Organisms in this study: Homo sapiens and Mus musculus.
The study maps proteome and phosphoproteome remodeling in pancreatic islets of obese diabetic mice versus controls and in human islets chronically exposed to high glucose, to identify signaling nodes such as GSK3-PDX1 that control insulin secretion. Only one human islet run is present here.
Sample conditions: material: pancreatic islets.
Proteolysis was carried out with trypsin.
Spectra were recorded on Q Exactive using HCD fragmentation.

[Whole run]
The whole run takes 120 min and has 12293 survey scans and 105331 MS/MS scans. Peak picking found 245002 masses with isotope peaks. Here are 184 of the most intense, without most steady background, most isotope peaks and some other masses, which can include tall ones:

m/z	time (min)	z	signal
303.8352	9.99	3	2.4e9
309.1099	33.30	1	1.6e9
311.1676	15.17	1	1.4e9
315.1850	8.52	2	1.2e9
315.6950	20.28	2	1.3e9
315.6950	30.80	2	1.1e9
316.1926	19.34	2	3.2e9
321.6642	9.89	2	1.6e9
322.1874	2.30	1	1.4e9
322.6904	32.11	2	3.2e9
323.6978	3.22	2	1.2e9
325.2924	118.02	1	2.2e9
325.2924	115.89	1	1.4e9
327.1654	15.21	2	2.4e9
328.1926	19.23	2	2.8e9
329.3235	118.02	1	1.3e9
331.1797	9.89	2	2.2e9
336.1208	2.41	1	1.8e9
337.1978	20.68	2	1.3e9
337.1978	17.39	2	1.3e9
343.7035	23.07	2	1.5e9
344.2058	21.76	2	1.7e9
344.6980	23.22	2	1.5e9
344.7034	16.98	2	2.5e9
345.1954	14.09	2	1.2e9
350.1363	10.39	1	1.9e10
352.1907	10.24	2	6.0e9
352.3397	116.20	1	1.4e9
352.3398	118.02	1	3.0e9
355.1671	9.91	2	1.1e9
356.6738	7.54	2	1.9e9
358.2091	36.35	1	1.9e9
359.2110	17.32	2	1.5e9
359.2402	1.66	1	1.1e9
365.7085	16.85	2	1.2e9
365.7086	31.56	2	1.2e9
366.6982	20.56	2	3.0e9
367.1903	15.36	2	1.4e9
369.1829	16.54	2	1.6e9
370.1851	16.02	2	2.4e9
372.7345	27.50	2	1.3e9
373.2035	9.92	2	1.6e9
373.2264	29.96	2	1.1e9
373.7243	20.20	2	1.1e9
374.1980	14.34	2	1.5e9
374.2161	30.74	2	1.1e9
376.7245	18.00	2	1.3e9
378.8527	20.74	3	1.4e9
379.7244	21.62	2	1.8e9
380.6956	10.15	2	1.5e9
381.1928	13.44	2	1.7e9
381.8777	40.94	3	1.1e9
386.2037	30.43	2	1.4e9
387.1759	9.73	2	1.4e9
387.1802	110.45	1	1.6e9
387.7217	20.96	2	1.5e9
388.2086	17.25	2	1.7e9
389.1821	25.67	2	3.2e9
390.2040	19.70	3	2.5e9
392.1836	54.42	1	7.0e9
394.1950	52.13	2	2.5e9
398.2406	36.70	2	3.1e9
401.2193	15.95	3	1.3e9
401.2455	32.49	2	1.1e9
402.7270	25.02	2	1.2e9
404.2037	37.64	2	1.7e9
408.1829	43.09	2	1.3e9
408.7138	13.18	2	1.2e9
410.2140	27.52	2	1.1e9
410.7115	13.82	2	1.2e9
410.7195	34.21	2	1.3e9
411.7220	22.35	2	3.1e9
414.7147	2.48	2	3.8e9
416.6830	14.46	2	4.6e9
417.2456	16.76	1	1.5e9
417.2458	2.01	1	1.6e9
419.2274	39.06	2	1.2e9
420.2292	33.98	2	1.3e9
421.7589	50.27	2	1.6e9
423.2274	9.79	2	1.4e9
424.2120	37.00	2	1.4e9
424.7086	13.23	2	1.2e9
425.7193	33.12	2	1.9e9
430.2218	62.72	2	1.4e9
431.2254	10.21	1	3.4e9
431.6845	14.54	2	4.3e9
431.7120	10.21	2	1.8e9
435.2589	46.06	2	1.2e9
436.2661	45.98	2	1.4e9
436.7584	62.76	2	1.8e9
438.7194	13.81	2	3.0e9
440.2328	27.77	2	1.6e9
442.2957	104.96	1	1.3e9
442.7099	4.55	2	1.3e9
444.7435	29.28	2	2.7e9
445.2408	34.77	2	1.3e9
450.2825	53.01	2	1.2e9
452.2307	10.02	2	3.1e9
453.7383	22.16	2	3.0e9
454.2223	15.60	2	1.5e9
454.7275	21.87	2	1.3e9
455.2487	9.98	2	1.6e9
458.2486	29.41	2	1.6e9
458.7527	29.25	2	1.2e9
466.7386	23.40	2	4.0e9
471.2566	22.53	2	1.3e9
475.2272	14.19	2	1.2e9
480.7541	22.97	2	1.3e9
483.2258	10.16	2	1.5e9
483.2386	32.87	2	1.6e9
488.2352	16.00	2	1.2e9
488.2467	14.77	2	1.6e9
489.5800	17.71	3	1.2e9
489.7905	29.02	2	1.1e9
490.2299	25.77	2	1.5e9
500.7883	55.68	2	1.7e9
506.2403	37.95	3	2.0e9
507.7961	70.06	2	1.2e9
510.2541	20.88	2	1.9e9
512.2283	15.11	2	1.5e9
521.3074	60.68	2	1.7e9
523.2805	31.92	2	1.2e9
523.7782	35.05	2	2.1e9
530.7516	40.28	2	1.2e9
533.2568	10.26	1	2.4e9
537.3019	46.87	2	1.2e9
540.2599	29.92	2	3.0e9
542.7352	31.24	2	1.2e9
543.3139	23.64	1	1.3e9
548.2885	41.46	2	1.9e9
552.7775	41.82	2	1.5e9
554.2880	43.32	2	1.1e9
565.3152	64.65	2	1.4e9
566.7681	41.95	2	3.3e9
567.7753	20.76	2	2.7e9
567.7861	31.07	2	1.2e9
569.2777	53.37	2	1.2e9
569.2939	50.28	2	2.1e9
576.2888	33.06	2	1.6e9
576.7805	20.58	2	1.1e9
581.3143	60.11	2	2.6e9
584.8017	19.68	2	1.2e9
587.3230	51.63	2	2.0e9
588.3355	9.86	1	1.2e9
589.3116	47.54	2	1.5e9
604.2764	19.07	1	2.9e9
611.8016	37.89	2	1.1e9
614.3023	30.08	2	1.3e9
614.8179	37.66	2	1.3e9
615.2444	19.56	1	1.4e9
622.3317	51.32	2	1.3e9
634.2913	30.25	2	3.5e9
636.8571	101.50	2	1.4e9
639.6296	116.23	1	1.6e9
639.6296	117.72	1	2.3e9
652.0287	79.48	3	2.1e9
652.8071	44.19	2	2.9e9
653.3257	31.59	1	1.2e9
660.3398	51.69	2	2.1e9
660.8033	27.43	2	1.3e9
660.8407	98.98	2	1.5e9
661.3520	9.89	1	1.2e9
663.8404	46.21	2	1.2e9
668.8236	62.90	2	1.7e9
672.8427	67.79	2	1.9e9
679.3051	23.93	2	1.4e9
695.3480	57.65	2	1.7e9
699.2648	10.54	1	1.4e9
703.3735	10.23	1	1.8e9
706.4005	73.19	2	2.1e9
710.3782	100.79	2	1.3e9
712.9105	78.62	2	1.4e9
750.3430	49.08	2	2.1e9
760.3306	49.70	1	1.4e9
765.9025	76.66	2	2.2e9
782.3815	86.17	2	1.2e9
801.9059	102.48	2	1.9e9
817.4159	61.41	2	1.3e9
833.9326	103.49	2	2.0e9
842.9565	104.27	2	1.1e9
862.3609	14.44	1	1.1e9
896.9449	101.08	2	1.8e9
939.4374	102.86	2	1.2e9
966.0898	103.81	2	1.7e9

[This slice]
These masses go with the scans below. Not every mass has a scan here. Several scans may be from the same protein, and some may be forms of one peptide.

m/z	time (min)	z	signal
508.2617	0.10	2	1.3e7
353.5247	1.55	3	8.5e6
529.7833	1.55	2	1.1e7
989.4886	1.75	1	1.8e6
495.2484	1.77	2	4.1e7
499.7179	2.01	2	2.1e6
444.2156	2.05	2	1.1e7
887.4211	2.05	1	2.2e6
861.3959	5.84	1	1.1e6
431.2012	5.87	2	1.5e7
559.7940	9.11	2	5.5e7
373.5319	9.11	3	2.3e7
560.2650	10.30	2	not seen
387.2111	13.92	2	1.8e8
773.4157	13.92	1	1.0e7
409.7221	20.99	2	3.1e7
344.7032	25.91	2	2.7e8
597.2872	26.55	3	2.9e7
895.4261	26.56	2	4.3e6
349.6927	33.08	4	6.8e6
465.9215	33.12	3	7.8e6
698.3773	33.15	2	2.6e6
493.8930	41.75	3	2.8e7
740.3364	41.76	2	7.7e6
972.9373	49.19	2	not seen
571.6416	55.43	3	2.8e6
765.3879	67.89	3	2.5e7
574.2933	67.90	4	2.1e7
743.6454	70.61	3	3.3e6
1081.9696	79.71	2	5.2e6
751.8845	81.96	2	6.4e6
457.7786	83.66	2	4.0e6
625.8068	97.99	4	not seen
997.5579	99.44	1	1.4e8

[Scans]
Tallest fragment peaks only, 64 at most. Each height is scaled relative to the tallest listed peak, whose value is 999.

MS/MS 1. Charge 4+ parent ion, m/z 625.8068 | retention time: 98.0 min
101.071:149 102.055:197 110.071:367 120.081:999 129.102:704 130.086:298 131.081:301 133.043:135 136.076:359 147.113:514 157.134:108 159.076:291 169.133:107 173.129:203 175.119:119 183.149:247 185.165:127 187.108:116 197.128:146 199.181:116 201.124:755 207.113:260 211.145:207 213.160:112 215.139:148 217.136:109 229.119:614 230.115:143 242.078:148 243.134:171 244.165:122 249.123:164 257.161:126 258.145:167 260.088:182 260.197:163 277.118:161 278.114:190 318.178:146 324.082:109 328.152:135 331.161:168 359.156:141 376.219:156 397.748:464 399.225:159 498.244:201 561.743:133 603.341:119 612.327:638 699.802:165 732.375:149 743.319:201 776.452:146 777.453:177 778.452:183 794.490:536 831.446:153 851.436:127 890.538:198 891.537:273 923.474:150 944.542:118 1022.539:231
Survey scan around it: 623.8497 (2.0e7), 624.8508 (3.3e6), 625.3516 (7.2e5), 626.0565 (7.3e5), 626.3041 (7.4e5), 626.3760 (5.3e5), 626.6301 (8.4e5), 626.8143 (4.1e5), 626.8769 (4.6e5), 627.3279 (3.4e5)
Assignments:
y1: 147.113
y3: 376.219
y5: 603.341
y7: 831.446
y8: 944.542
b2: 159.076
y1-H2O: 129.102
y1-NH3: 130.086
y2-H2O: 257.161
y2-NH3: 258.145
a2: 131.081
imm(Q): 101.071
imm(E): 102.055
imm(H): 110.071
imm(F): 120.081
Possible identities:
1. ASFEELHDVDHFEIVENLTQK, 90%

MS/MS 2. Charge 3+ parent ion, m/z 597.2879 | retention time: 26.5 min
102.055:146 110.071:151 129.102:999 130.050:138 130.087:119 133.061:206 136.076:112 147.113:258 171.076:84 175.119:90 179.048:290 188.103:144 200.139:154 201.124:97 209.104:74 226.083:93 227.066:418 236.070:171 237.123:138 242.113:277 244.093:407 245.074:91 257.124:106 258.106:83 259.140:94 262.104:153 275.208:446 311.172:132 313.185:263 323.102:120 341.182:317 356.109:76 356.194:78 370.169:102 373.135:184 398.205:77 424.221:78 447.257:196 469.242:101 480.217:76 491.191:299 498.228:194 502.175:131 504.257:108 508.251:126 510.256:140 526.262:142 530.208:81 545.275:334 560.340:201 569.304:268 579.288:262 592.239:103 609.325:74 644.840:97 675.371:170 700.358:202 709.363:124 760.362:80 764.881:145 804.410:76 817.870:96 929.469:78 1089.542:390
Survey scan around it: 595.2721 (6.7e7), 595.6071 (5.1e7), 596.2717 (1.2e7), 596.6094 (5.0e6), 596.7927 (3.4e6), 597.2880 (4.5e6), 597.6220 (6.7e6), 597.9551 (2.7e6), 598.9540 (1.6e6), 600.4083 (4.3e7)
Assignments:
y1: 147.113
y2: 275.208
y4: 447.257
y5: 560.340
y6: 675.371
y7: 804.410
y10: 1089.542
y10^2: 545.275
y11^2: 609.325
y12^2: 644.840
y13^2: 709.363
b1: 130.050
b2: 245.074
b3: 373.135
b4: 502.175
y1-H2O: 129.102
y1-NH3: 130.087
y13-H2O^2: 700.358
y14-NH3^2: 764.881
b2-H2O: 227.066
b3-NH3: 356.109
a1: 102.055
internal KPS: 313.185
internal PSTED: 530.208
Possible identities:
1. [+42.0106]-SDQEAKPSTEDLGDKK, 99%

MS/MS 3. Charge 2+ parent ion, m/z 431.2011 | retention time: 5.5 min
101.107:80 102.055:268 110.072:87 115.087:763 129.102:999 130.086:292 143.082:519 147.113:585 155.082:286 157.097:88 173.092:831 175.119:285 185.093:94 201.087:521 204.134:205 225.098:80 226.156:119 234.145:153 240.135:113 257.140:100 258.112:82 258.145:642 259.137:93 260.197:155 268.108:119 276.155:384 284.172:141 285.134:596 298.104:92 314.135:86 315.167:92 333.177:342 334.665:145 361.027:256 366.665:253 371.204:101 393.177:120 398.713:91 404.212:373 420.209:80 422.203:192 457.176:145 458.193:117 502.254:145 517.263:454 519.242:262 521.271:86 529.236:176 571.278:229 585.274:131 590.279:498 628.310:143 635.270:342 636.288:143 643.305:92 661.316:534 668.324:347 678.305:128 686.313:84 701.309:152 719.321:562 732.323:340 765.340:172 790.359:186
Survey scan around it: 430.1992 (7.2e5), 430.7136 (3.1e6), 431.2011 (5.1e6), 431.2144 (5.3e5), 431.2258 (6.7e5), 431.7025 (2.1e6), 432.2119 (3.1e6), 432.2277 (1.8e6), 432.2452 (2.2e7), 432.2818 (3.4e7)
Assignments:
y1: 147.113
y2: 204.134
y3: 333.177
y4: 420.209
y5: 517.263
y5^2: 259.137
y7: 661.316
y8: 790.359
b2: 201.087
b3: 258.112
y1-H2O: 129.102
y1-NH3: 130.086
y3-H2O: 315.167
y7-H2O: 643.305
a2: 173.092
internal PSE: 314.135
imm(K): 101.107
imm(E): 102.055
Possible identities:
1. AEGSPSEGK, 99%

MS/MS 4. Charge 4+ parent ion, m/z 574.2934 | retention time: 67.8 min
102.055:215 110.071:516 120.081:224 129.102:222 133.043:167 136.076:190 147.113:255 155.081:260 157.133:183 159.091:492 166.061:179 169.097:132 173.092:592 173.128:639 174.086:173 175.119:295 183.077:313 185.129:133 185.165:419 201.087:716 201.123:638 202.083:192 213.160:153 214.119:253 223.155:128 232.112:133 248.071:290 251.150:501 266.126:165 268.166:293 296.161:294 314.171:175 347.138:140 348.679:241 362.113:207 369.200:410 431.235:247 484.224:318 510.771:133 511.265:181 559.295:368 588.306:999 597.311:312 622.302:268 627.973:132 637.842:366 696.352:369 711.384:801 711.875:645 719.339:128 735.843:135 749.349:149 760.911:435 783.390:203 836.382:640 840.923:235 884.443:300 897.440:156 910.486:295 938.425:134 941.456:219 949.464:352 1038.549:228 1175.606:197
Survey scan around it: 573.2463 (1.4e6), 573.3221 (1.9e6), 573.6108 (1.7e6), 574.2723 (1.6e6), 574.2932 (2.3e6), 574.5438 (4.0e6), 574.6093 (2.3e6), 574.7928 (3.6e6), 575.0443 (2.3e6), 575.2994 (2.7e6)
Assignments:
y1: 175.119
y4: 431.235
y5: 559.295
y6: 696.352
y6^2: 348.679
y8: 910.486
y9: 1038.549
y10: 1175.606
y10^2: 588.306
y11^2: 637.842
y12^2: 711.384
y13^2: 760.911
y14^2: 840.923
y15^2: 884.443
y16^2: 941.456
y16^3: 627.973
b2: 201.087
b3: 314.171
y9-H2O^2: 510.771
y9-NH3^2: 511.265
b2-H2O: 183.077
b3-H2O: 296.161
a1: 102.055
a2: 173.092
internal AI-CO: 157.133
internal NS-CO: 174.086
internal AI: 185.129
internal IV-CO: 185.165
internal NS: 202.083
internal IV: 213.160
internal VN: 214.119
internal SC[+57.0215]: 248.071
internal HQ: 266.126
internal SC[+57.0215]V: 347.138
internal NSC[+57.0215]: 362.113
imm(H): 110.071
imm(F): 120.081
imm(C(cam)): 133.043
Possible identities:
1. EAIVNSC[+57.0215]VFVHQTLHQANAR, 99%
Further peaks fit a co-eluting peptide: LHTDDELNWLDHGR (3+), giving b2 251.150, y3 369.200, y4 484.224, y5 597.311, y6 783.390, b8 938.425

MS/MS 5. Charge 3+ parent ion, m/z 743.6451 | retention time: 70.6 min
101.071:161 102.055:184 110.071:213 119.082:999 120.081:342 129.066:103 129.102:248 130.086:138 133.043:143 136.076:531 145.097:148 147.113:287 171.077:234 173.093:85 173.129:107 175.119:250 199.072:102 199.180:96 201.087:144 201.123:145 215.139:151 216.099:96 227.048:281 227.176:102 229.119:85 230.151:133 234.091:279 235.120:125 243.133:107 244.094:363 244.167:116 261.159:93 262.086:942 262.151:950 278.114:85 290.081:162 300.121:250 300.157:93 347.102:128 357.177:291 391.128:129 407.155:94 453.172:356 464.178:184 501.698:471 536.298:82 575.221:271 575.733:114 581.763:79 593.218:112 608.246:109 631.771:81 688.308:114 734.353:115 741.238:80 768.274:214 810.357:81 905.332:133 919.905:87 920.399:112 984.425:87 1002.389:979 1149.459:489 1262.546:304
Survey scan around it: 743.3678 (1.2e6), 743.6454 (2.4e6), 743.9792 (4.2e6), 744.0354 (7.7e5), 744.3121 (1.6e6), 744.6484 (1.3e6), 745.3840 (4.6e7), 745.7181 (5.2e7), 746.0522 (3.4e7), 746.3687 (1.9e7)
Assignments:
y1: 175.119
y2: 262.151
y5: 608.246
y6: 768.274
y7: 905.332
y7^2: 453.172
y8: 1002.389
y8^2: 501.698
y9: 1149.459
y10: 1262.546
y10^2: 631.771
y11^2: 688.308
y15^2: 919.905
y16^2: 984.425
b2: 262.086
b3: 391.128
a2: 234.091
internal II-CO: 199.180
internal EI-CO: 215.139
internal NE-CO: 216.099
internal II: 227.176
internal PH: 235.120
internal EI: 243.133
internal NE: 244.094
internal IF: 261.159
internal YN: 278.114
internal C[+57.0215]E: 290.081
internal C[+57.0215]EG: 347.102
internal NEI: 357.177
internal YNE: 407.155
internal EGYN: 464.178
imm(E): 102.055
imm(H): 110.071
imm(F): 120.081
imm(C(cam)): 133.043
imm(Y): 136.076
y15^2 M+1: 920.399
Possible identities:
1. TC[+57.0215]EGYNEIIFPHC[+57.0215]AC[+57.0215]DSR, 99%

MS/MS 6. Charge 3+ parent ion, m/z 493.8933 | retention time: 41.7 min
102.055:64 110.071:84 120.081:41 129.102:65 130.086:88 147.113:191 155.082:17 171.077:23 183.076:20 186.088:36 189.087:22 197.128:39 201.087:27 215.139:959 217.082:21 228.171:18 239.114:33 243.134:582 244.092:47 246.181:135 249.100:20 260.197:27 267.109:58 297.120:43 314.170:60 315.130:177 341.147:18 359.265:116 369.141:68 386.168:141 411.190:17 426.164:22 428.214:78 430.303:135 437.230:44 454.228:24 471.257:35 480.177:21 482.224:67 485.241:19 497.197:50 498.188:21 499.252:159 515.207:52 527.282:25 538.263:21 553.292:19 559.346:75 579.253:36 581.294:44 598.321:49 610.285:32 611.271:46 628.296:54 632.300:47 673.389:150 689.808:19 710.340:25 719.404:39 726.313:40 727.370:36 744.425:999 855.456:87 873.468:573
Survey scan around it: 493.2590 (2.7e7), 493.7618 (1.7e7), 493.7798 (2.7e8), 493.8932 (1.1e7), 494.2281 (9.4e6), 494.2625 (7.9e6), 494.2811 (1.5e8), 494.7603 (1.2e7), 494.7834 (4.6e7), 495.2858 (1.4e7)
Assignments:
y7: 873.468
y7^2: 437.230
y9^2: 538.263
y11^2: 632.300
y12^2: 689.808
b2: 217.082
b11-NH3^2: 579.253
a2: 189.087
Possible identities:
1. TDSTSDGRPAWMR, 90%
Further peaks fit a co-eluting peptide: IEANEALVK (2+), giving y1 147.113, b2 243.134, y2 246.181, b3 314.170, y3 359.265, b4 428.214, y4 430.303, y5 559.346, b6 628.296, y6 673.389, y7 744.425

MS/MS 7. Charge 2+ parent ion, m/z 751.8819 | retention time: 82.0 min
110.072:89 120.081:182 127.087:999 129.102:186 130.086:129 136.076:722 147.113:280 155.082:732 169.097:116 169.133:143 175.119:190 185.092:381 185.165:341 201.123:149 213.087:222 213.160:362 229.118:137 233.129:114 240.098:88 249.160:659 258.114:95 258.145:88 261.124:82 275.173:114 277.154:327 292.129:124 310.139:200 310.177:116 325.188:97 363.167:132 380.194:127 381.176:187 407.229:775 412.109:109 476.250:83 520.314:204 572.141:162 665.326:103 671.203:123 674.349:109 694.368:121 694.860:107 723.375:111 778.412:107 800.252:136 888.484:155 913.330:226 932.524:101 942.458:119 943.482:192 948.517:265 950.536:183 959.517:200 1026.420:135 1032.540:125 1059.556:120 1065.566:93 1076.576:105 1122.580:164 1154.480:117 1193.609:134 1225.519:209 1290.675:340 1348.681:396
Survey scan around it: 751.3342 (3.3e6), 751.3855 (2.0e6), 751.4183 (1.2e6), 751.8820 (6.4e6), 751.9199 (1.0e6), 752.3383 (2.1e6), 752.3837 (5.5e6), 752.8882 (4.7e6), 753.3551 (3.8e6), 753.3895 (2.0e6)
Assignments:
y1: 147.113
y2: 310.177
y3: 407.229
y4: 520.314
y8: 950.536
y9: 1065.566
y12: 1348.681
y13^2: 723.375
b2: 155.082
y1-H2O: 129.102
y1-NH3: 130.086
a2: 127.087
internal PPD: 310.139
internal PPDA: 381.176
imm(Y): 136.076
Possible identities:
1. GPPDADGPLYLPYK, 99%

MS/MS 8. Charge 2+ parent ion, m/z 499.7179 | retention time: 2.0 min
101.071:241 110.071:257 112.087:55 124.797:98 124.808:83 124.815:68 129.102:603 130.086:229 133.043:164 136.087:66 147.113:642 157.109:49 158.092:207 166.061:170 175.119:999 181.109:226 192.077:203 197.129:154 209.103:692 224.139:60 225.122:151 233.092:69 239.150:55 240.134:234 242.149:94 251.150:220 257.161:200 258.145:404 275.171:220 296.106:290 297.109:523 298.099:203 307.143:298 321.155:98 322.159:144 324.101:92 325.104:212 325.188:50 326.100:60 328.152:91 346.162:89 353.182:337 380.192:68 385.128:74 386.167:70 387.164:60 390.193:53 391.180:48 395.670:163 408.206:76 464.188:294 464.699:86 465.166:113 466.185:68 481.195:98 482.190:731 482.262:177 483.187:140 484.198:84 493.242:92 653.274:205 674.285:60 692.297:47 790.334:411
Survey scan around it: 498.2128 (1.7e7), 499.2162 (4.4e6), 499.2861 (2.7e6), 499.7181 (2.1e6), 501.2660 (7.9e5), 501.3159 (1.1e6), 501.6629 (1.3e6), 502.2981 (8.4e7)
Assignments:
y1: 147.113
y2: 307.143
y4: 493.242
y5: 653.274
y6: 790.334
y6^2: 395.670
b2: 209.103
b3: 346.162
b6: 692.297
y1-H2O: 129.102
y1-NH3: 130.086
b3-H2O: 328.152
b6-H2O: 674.285
a2: 181.109
internal HC[+57.0215]S: 385.128
internal HC[+57.0215]SV: 484.198
imm(H): 110.071
imm(C(cam)): 133.043
Possible identities:
1. AHHC[+57.0215]SVC[+57.0215]K, 99%

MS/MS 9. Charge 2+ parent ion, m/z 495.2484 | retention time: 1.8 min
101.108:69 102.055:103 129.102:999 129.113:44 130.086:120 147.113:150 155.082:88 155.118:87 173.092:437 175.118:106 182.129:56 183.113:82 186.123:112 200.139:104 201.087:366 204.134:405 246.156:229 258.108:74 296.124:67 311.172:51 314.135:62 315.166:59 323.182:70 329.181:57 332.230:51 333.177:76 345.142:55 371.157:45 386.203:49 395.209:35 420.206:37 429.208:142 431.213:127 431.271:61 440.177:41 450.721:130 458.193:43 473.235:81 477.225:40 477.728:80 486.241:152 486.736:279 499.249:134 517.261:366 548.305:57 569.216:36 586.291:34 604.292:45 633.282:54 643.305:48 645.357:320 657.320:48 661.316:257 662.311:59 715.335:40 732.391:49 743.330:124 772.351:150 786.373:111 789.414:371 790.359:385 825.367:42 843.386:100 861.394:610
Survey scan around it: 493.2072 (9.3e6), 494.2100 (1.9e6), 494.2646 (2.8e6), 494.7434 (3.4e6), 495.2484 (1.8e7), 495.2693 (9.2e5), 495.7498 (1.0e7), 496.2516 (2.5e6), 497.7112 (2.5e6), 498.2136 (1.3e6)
Against scan 3, the neutral mass is about 128.09 Da heavier. Recurring here: that scan's y1, y2, y3, y4, y5, y7 and y8. Shifted by that mass: scan 3's b2 to 329.181 (b3 here), b3 to 386.203 (b4 here).
Assignments:
y1: 147.113
y2: 204.134
y3: 333.177
y4: 420.206
y5: 517.261
y6: 604.292
y7: 661.316
y8: 790.359
y9: 861.394
b2: 200.139
b3: 329.181
b4: 386.203
b5: 473.235
b7: 657.320
b9: 843.386
y1-H2O: 129.102
y1-NH3: 130.086
y2-H2O: 186.123
y3-H2O: 315.166
y5-H2O: 499.249
y7-H2O: 643.305
y8-H2O: 772.351
b2-H2O: 182.129
b2-NH3: 183.113
b3-H2O: 311.172
b9-H2O: 825.367
a1: 101.108
precursor-H2O^2: 486.241
precursor-NH3^2: 486.736
internal AE-CO: 173.092
internal AE: 201.087
internal AEG: 258.108
internal PSE-H2O: 296.124
internal PSE: 314.135
internal AEGS: 345.142
internal EGSP: 371.157
imm(E): 102.055
Possible identities:
1. KAEGSPSEGK, 99%

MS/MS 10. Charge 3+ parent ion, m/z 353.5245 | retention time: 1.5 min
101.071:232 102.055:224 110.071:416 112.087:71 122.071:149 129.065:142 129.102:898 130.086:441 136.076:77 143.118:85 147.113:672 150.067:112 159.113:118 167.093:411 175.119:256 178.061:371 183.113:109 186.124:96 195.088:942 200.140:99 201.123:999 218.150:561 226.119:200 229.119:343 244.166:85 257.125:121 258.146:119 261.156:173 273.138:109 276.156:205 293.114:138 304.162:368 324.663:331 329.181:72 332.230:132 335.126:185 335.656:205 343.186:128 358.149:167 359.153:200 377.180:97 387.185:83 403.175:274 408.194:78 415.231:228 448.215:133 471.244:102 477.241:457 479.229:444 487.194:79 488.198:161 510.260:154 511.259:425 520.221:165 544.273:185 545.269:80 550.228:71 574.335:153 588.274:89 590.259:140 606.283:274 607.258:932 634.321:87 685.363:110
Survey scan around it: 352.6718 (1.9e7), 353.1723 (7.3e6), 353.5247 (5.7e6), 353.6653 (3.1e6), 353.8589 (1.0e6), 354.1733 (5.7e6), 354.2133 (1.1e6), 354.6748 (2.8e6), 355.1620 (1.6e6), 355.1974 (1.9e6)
Assignments:
y1: 147.113
y3: 332.230
y5: 574.335
b2: 229.119
y1-H2O: 129.102
y1-NH3: 130.086
y6-NH3: 685.363
y6-NH3^2: 343.186
y9-H2O^2: 471.244
b9-NH3^2: 448.215
a2: 201.123
a3: 258.146
internal GAQ: 257.125
imm(Q): 101.071
imm(E): 102.055
Possible identities:
1. VEGAQNQGKK, 90%

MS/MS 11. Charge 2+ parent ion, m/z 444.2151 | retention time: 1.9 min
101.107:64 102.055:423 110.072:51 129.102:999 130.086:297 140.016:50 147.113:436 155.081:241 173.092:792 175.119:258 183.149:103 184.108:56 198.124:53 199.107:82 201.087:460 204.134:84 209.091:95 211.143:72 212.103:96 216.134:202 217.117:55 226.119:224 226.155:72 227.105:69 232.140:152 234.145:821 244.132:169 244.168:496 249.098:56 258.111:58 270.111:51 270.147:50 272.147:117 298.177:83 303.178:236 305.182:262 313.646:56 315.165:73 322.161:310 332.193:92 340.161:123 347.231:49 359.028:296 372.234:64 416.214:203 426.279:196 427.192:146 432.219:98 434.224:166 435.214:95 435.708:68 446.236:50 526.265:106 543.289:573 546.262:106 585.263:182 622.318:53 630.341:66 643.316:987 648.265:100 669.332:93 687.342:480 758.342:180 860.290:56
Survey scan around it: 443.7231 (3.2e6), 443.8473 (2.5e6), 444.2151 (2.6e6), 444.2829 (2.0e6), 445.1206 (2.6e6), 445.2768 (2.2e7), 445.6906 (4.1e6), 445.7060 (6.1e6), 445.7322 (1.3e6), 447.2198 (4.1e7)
Assignments:
y1: 147.113
y2: 204.134
y3: 332.193
y4: 446.236
y5: 543.289
y5^2: 272.147
y7: 687.342
b2: 201.087
b3: 258.111
y1-H2O: 129.102
y1-NH3: 130.086
y3-NH3: 315.165
y5-NH3: 526.265
y7-H2O: 669.332
a2: 173.092
internal PNQ: 340.161
internal SPNQ: 427.192
imm(K): 101.107
imm(E): 102.055
Possible identities:
1. AEGSPNQGK, 99%
Further peaks fit a co-eluting peptide: KDPNAEGR (2+), giving y1 175.119, y2 232.140, y4 432.219, y5 546.262, y6 643.316, y7 758.342

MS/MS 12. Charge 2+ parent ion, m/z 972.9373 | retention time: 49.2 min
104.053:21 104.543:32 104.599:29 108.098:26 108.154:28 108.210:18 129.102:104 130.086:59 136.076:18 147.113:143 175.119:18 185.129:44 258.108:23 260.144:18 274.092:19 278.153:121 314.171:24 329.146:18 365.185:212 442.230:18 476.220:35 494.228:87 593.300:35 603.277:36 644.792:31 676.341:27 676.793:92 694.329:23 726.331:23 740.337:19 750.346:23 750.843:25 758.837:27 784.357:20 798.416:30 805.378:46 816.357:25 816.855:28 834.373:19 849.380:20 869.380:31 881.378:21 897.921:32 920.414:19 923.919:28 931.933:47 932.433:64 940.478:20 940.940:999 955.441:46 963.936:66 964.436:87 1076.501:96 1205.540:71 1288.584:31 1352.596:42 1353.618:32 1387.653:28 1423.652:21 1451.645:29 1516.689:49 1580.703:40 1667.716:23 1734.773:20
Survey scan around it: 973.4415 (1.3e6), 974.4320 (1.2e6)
Assignments:
y1: 147.113
y2: 278.153
y3: 365.185
y4: 494.228
y5: 593.300
y6: 740.337
y7: 869.380
y13^2: 816.357
b2: 185.129
b3: 314.171
b4: 442.230
b7: 798.416
b9: 1076.501
b10: 1205.540
b10^2: 603.277
b11: 1352.596
b11^2: 676.793
b12: 1451.645
b12^2: 726.331
b13: 1580.703
b14: 1667.716
b14^2: 834.373
y1-H2O: 129.102
y1-NH3: 130.086
y2-H2O: 260.144
y4-H2O: 476.220
y7-CH4SO: 805.378
y13-CH4SO^2: 784.357
b11-CH4SO: 1288.584
b12-CH4SO: 1387.653
b13-CH4SO: 1516.689
b15-CH4SO: 1734.773
a12: 1423.652
precursor-CH4SO^2: 940.940
precursor-H2O^2: 963.936
precursor-NH3^2: 964.436
internal EQ: 258.108
internal AEQ: 329.146
imm(M): 104.053
imm(Y): 136.076
y13^2 M+1: 816.855
Possible identities:
1. LAEQAERYDEM[+15.9949]VESMK, 99%

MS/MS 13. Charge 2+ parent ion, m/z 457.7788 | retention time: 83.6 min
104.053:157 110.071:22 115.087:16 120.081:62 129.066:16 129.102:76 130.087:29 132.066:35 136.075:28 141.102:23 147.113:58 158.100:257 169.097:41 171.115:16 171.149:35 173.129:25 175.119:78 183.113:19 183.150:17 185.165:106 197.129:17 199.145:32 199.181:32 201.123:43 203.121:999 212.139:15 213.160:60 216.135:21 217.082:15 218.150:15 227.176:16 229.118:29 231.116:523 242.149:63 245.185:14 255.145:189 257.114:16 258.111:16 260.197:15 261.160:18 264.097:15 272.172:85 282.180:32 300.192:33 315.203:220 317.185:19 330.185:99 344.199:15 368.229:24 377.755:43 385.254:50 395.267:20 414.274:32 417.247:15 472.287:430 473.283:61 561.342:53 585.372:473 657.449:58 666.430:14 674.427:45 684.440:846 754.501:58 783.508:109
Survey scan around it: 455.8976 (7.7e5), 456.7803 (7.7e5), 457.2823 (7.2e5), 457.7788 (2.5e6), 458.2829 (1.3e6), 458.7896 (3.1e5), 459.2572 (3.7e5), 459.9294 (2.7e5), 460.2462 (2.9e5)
Assignments:
y1: 175.119
y2: 272.172
y3: 385.254
y4: 472.287
y5: 585.372
y6: 684.440
y7: 783.508
b2: 231.116
b3: 330.185
y2-NH3: 255.145
y3-NH3: 368.229
y6-H2O: 666.430
a2: 203.121
internal VV-CO: 171.149
internal LS-CO: 173.129
internal LS-H2O: 183.113
internal VL-CO: 185.165
internal VV: 199.145
internal LS: 201.123
internal VL: 213.160
internal VLS-H2O: 282.180
internal VLS: 300.192
imm(M): 104.053
Possible identities:
1. MVVLSLPR, 99%

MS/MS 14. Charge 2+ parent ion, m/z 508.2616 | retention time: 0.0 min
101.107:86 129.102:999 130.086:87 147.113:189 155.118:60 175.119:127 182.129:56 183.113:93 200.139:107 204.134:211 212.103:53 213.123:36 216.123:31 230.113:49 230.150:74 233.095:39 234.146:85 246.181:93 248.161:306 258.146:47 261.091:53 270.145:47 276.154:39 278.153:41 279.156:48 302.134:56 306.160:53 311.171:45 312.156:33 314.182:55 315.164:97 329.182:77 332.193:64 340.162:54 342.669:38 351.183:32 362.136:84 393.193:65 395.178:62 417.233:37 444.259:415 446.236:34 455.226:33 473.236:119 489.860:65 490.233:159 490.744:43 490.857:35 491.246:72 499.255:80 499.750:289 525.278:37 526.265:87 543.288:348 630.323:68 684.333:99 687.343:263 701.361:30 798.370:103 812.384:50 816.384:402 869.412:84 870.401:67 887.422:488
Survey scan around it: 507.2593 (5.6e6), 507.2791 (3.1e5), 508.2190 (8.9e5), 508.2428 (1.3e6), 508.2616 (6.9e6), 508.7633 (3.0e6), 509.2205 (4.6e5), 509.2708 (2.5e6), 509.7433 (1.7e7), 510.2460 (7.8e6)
Compared with scan 11, this peptide measures about 128.09 Da heavier. The peaks in common include that scan's y1, y2, y3, y4, y5 and y7. Shifted by that mass: that scan's b2 to 329.182 (b3 here).
Assignments:
y1: 147.113
y2: 204.134
y3: 332.193
y4: 446.236
y5: 543.288
y6: 630.323
y7: 687.343
y8: 816.384
y9: 887.422
b2: 200.139
b3: 329.182
b5: 473.236
b7: 684.333
b7^2: 342.669
b8: 812.384
b9: 869.412
y1-H2O: 129.102
y1-NH3: 130.086
y3-H2O: 314.182
y3-NH3: 315.164
y5-NH3: 526.265
y8-H2O: 798.370
y9-NH3: 870.401
b2-H2O: 182.129
b2-NH3: 183.113
b3-H2O: 311.171
b3-NH3: 312.156
b5-H2O: 455.226
a1: 101.107
precursor-H2O^2: 499.255
precursor-NH3^2: 499.750
internal PN: 212.103
internal PNQ: 340.162
Possible identities:
1. KAEGSPNQGK, 99%

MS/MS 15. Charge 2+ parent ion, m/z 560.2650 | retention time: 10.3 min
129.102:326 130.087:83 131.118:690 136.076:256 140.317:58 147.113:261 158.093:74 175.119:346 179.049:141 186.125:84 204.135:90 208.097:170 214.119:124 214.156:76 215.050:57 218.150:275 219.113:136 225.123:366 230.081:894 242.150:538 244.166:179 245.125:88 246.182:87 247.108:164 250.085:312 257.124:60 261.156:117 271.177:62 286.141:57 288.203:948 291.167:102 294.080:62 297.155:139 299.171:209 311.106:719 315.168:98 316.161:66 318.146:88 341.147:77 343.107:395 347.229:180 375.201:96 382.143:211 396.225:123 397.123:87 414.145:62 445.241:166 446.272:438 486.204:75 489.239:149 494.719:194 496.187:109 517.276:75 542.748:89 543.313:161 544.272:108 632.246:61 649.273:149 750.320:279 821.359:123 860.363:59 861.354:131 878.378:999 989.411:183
Assignments:
y1: 147.113
y2: 261.156
y3: 375.201
y4: 489.239
y5: 649.273
y6: 750.320
y7: 821.359
y8: 878.378
b2: 242.150
b3: 299.171
y1-H2O: 129.102
y1-NH3: 130.087
y5-NH3: 632.246
y8-H2O: 860.363
y8-NH3: 861.354
y9-NH3: 989.411
y9-H2O^2: 494.719
b2-NH3: 225.123
a2: 214.156
a3: 271.177
internal QGA: 257.124
Possible identities:
1. LQGATC[+57.0215]NNNK, 99%

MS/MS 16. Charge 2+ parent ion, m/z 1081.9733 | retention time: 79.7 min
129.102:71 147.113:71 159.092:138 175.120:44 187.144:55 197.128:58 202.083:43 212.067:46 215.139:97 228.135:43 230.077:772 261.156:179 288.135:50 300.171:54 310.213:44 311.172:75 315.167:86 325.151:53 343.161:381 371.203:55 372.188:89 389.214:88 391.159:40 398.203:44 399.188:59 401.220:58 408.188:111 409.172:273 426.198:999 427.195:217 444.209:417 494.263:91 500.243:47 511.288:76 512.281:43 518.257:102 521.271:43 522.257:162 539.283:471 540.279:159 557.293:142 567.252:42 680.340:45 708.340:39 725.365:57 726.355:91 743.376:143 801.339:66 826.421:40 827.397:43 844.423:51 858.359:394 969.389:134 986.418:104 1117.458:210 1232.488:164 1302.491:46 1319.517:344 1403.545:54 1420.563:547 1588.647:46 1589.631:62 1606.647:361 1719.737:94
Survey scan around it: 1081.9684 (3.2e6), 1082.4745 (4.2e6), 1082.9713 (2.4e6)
Assignments:
y1: 147.113
y2: 261.156
y3: 389.214
y4: 518.257
y7: 801.339
y8: 858.359
y9: 986.418
y10: 1117.458
y11: 1232.488
y12: 1319.517
y13: 1420.563
y14: 1606.647
y15: 1719.737
b2: 230.077
b3: 343.161
b4: 444.209
b5: 557.293
b6: 743.376
b7: 844.423
y1-H2O: 129.102
y3-H2O: 371.203
y3-NH3: 372.188
y4-H2O: 500.243
y9-NH3: 969.389
y12-NH3: 1302.491
y13-NH3: 1403.545
y14-H2O: 1588.647
y14-NH3: 1589.631
b2-H2O: 212.067
b3-H2O: 325.151
b4-H2O: 426.198
b5-H2O: 539.283
b6-H2O: 725.365
b7-NH3: 827.397
a2: 202.083
a3: 315.167
internal LT-CO: 187.144
internal LT-H2O: 197.128
internal LT: 215.139
internal NL: 228.135
internal WT: 288.135
internal LW: 300.171
internal TLW: 401.220
imm(W): 159.092
Possible identities:
1. DNLTLWTSDMQGD[-18.0106]GEEQNK, 70%
2. DNLTLWTSDMQGDGE[-18.0106]EQNK, 15%

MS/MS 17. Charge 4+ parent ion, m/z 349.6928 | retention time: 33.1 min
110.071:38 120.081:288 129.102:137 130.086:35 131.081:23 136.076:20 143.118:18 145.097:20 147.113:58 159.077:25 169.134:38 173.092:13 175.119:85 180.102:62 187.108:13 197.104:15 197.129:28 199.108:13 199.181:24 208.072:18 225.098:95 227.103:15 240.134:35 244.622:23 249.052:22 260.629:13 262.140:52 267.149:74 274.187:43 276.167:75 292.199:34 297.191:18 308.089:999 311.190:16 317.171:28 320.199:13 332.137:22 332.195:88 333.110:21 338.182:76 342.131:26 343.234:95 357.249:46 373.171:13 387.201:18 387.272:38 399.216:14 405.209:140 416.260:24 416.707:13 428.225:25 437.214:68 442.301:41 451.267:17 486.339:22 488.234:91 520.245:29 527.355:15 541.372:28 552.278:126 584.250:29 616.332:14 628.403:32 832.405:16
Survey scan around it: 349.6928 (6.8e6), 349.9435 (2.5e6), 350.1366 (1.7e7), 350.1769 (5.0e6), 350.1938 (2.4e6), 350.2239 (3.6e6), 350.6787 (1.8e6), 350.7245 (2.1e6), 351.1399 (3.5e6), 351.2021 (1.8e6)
Assignments:
y1: 147.113
y2: 262.140
y4: 488.234
y4^2: 244.622
y5: 616.332
y7: 832.405
y7^2: 416.707
y10^3: 399.216
y11^3: 428.225
b3: 338.182
b4: 451.267
y1-H2O: 129.102
y1-NH3: 130.086
y3-H2O: 373.171
imm(H): 110.071
Possible identities:
1. LSHLLSEKPEDK, 90%

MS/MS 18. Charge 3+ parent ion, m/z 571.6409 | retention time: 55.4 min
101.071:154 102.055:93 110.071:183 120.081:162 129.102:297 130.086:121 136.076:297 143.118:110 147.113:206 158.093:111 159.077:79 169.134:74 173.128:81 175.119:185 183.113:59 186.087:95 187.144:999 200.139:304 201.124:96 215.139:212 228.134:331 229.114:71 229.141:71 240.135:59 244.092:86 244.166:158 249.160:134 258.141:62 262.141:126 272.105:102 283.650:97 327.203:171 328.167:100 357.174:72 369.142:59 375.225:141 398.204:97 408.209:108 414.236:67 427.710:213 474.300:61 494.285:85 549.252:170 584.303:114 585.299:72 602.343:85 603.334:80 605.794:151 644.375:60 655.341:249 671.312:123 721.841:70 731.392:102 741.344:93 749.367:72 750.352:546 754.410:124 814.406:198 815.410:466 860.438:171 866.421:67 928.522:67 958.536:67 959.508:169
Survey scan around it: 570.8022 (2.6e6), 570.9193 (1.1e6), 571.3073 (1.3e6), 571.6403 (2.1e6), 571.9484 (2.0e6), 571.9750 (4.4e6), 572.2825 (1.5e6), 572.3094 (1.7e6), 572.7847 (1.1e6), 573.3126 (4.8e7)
Assignments:
y1: 147.113
y2: 262.141
y3: 375.225
y4: 474.300
y5: 602.343
y6: 731.392
y7: 860.438
y8: 959.508
b2: 258.141
b5: 584.303
b6: 655.341
b7: 754.410
y1-H2O: 129.102
y1-NH3: 130.086
y4-NH3^2: 229.141
b2-H2O: 240.135
b5-H2O^2: 283.650
a3: 327.203
internal EQV: 357.174
internal PTQA: 398.204
imm(Q): 101.071
imm(E): 102.055
Possible identities:
1. KEPTQAVVEEQVLDK, 99%

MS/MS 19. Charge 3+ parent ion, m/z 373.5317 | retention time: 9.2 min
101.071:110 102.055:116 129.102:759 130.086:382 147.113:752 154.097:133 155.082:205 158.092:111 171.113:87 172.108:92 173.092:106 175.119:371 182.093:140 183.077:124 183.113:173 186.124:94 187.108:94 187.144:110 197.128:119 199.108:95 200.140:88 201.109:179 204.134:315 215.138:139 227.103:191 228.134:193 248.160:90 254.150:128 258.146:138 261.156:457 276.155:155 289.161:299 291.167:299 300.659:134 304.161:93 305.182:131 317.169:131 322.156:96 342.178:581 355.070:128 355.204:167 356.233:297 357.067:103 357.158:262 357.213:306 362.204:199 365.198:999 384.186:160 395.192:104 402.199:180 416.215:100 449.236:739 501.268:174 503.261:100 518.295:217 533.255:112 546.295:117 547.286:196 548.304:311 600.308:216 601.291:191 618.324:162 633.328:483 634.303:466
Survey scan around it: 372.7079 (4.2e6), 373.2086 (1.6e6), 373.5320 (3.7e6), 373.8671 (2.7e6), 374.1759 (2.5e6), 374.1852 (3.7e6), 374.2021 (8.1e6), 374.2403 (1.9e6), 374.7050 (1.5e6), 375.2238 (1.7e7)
Assignments:
y1: 147.113
y2: 248.160
y3: 305.182
y5: 547.286
y6: 618.324
b2: 200.140
b4: 402.199
b5: 501.268
y1-H2O: 129.102
y1-NH3: 130.086
y4-NH3: 416.215
y6-H2O: 600.308
y6-NH3: 601.291
y6-H2O^2: 300.659
b2-NH3: 183.113
b4-H2O: 384.186
internal SVA: 258.146
imm(Q): 101.071
Possible identities:
1. KADSVANQGTK, 99%
Further peaks fit a co-eluting peptide: QAVSASGK (2+), giving y2 204.134, y3 291.167, y4 362.204, y5 449.236, y6 548.304

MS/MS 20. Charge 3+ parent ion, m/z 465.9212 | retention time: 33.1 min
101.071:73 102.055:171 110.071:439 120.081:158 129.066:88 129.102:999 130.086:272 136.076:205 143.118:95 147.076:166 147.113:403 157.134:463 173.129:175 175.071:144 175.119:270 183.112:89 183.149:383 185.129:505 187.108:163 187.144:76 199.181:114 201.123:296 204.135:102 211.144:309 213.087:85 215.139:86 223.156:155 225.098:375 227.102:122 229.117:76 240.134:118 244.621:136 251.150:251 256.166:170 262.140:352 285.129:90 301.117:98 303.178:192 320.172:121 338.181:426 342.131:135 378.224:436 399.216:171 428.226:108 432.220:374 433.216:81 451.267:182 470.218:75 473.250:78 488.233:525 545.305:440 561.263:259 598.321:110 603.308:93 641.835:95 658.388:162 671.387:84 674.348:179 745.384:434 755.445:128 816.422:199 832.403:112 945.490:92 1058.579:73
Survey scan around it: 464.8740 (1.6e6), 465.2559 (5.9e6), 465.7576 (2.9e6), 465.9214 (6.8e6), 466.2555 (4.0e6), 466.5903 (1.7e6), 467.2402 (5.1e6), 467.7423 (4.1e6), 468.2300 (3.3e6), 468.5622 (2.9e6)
Same neutral mass as scan 17, in a different charge state and at about the same time. The peaks in common include that scan's b4, y1, y2, y4, y4^2, y7, y10^3 and y11^3.
Assignments:
y1: 147.113
y2: 262.140
y4: 488.233
y4^2: 244.621
y7: 832.403
y8: 945.490
y8^2: 473.250
y9: 1058.579
y10^2: 598.321
y10^3: 399.216
y11^2: 641.835
y11^3: 428.226
b2: 201.123
b3: 338.181
b4: 451.267
y1-H2O: 129.102
y1-NH3: 130.086
y4-H2O: 470.218
b2-H2O: 183.112
b3-H2O: 320.172
a2: 173.129
internal PED: 342.131
imm(E): 102.055
imm(H): 110.071
Possible identities:
1. LSHLLSEKPEDK, 99%

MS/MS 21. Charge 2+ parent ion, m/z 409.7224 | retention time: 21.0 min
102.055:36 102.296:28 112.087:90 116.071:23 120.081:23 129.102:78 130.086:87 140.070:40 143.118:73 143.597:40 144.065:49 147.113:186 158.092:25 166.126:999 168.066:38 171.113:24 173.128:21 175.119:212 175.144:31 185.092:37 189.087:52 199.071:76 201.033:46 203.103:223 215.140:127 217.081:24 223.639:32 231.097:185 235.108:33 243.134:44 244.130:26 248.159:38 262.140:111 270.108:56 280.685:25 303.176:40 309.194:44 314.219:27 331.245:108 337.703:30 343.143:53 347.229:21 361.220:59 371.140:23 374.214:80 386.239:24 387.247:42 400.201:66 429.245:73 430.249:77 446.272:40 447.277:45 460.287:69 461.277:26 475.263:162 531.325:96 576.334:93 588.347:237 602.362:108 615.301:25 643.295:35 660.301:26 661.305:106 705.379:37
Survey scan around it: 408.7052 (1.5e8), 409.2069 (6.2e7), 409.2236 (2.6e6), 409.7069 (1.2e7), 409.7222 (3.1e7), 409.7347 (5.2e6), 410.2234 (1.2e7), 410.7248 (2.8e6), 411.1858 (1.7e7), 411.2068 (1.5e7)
Assignments:
y1: 147.113
y4: 460.287
y5: 531.325
y6: 588.347
b2: 231.097
y1-H2O: 129.102
y1-NH3: 130.086
y3-H2O: 314.219
b3-H2O: 270.108
a2: 203.103
imm(E): 102.055
Possible identities:
1. TEGAQGKK, 85%

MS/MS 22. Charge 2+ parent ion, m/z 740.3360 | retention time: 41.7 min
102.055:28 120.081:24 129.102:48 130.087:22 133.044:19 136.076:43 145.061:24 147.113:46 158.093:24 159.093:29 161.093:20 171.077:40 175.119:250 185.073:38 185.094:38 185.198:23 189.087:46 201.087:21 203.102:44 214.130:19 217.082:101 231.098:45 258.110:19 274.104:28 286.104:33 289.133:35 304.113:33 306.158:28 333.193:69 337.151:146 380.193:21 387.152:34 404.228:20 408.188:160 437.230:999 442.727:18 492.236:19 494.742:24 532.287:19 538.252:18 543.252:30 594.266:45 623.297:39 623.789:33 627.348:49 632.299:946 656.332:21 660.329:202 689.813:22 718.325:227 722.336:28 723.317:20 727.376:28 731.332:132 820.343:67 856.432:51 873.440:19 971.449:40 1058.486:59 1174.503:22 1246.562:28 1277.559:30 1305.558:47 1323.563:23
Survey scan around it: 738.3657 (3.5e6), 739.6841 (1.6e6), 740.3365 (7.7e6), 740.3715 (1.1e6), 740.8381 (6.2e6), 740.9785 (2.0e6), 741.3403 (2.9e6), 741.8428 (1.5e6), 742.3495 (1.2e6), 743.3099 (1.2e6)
Same neutral mass as scan 6, in a different charge state and at about the same time. Recurring here: scan 6's b2, y7^2, y9^2, y11^2 and y12^2.
Assignments:
y1: 175.119
y2: 306.158
y3: 492.236
y5: 660.329
y7^2: 437.230
y8^2: 494.742
y9^2: 538.252
y11^2: 632.299
y12^2: 689.813
b2: 217.082
b3: 304.113
b8: 820.343
b11: 1174.503
b12: 1305.558
y1-NH3: 158.093
y2-NH3: 289.133
y7-NH3: 856.432
y8-NH3: 971.449
y9-NH3: 1058.486
y11-NH3: 1246.562
y11-H2O^2: 623.297
y11-NH3^2: 623.789
b3-H2O: 286.104
b4-H2O: 387.152
a2: 189.087
a12: 1277.559
precursor-H2O^2: 731.332
internal GR: 214.130
imm(W): 159.093
Possible identities:
1. TDSTSDGRPAWMR, 99%

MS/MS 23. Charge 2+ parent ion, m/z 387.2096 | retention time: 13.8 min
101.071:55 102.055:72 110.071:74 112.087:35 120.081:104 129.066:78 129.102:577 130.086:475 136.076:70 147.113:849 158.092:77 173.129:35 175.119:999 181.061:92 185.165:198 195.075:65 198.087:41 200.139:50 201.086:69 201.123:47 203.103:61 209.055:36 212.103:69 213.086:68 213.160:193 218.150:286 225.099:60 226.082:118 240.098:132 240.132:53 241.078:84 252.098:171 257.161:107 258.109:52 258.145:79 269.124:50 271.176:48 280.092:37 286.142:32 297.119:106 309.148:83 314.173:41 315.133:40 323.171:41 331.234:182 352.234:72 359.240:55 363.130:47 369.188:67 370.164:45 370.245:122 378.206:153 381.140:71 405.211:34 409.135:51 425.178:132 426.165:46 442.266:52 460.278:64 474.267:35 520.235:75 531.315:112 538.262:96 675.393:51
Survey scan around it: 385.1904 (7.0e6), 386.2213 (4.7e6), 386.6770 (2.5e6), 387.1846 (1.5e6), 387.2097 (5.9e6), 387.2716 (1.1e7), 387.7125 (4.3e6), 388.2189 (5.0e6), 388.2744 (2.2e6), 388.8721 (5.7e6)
Assignments:
y1: 147.113
y2: 218.150
y3: 331.234
y4: 460.278
y5: 531.315
y1-H2O: 129.102
y1-NH3: 130.086
y2-H2O: 200.139
y2-NH3: 201.123
y4-H2O: 442.266
y6-H2O^2: 314.173
b2-H2O: 225.099
b2-NH3: 226.082
b3-NH3: 297.119
b4-H2O: 425.178
b4-NH3: 426.165
b5-H2O: 538.262
a1: 101.071
precursor-H2O^2: 378.206
imm(E): 102.055
Possible identities:
1. QNAELAK, 90%

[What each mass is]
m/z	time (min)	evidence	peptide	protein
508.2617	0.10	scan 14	KAEGSPNQGK	RRBP1
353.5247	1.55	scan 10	VEGAQNQGKK	RRBP1
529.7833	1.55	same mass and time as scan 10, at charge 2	VEGAQNQGKK	RRBP1
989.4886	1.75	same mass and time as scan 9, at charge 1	KAEGSPSEGK	RRBP1
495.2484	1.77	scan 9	KAEGSPSEGK	RRBP1
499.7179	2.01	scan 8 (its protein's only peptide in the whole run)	AHHC[+57.0215]SVC[+57.0215]K	ZDHHC3 (rests on one peptide)
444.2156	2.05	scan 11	AEGSPNQGK	RRBP1
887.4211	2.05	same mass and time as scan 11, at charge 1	AEGSPNQGK	RRBP1
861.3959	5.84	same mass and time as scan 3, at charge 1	AEGSPSEGK	RRBP1
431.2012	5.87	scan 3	AEGSPSEGK	RRBP1
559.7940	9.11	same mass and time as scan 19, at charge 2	KADSVANQGTK	RRBP1
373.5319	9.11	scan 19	KADSVANQGTK	RRBP1
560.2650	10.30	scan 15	LQGATC[+57.0215]NNNK	DYNC1H1
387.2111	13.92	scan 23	QNAELAK	RRBP1
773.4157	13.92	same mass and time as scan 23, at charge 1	QNAELAK	RRBP1
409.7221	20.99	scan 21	TEGAQGKK	RRBP1
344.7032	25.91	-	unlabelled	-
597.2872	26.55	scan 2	[+42.0106]-SDQEAKPSTEDLGDKK	SUMO1
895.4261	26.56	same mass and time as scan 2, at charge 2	[+42.0106]-SDQEAKPSTEDLGDKK	SUMO1
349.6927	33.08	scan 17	LSHLLSEKPEDK	TBRG4
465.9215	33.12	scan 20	LSHLLSEKPEDK	TBRG4
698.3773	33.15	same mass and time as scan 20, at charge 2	LSHLLSEKPEDK	TBRG4
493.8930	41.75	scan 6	TDSTSDGRPAWMR	DYNC1H1
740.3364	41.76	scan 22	TDSTSDGRPAWMR	DYNC1H1
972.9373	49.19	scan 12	LAEQAERYDEM[+15.9949]VESMK	YWHAE
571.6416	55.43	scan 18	KEPTQAVVEEQVLDK	EPB41L2
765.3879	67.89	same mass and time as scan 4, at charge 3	EAIVNSC[+57.0215]VFVHQTLHQANAR	DYNC1H1
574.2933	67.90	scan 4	EAIVNSC[+57.0215]VFVHQTLHQANAR	DYNC1H1
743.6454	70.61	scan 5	TC[+57.0215]EGYNEIIFPHC[+57.0215]AC[+57.0215]DSR	SNX27
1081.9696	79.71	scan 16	DNLTLWTSDMQGD[-18.0106]GEEQNK (site uncertain)	YWHAE
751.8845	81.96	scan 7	GPPDADGPLYLPYK	RRBP1
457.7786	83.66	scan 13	MVVLSLPR	DYNC1H1
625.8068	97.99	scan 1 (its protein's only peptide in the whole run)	ASFEELHDVDHFEIVENLTQK	AFMID (rests on one peptide)
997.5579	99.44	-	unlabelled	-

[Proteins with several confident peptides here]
- Scans 3, 7, 9, 10, 11, 14, 19, 21 and 23: 9 peptides of Ribosome-binding protein 1 (RRBP1, Q9P2E9). These scans cover residues 302-311, 522-529, 549-559, 569-588, 638-651 and 820-826 of its 1410 residues.
- Scans 4, 6, 13, 15 and 22: 4 peptides of Cytoplasmic dynein 1 heavy chain 1 (DYNC1H1, Q14204). These scans cover residues 991-998, 3141-3160, 4366-4378 and 4565-4574 of its 4646 residues.
- Scans 12 and 16: 2 peptides of 14-3-3 protein epsilon (YWHAE, P62258). These scans cover residues 13-28 and 226-244 of its 255 residues.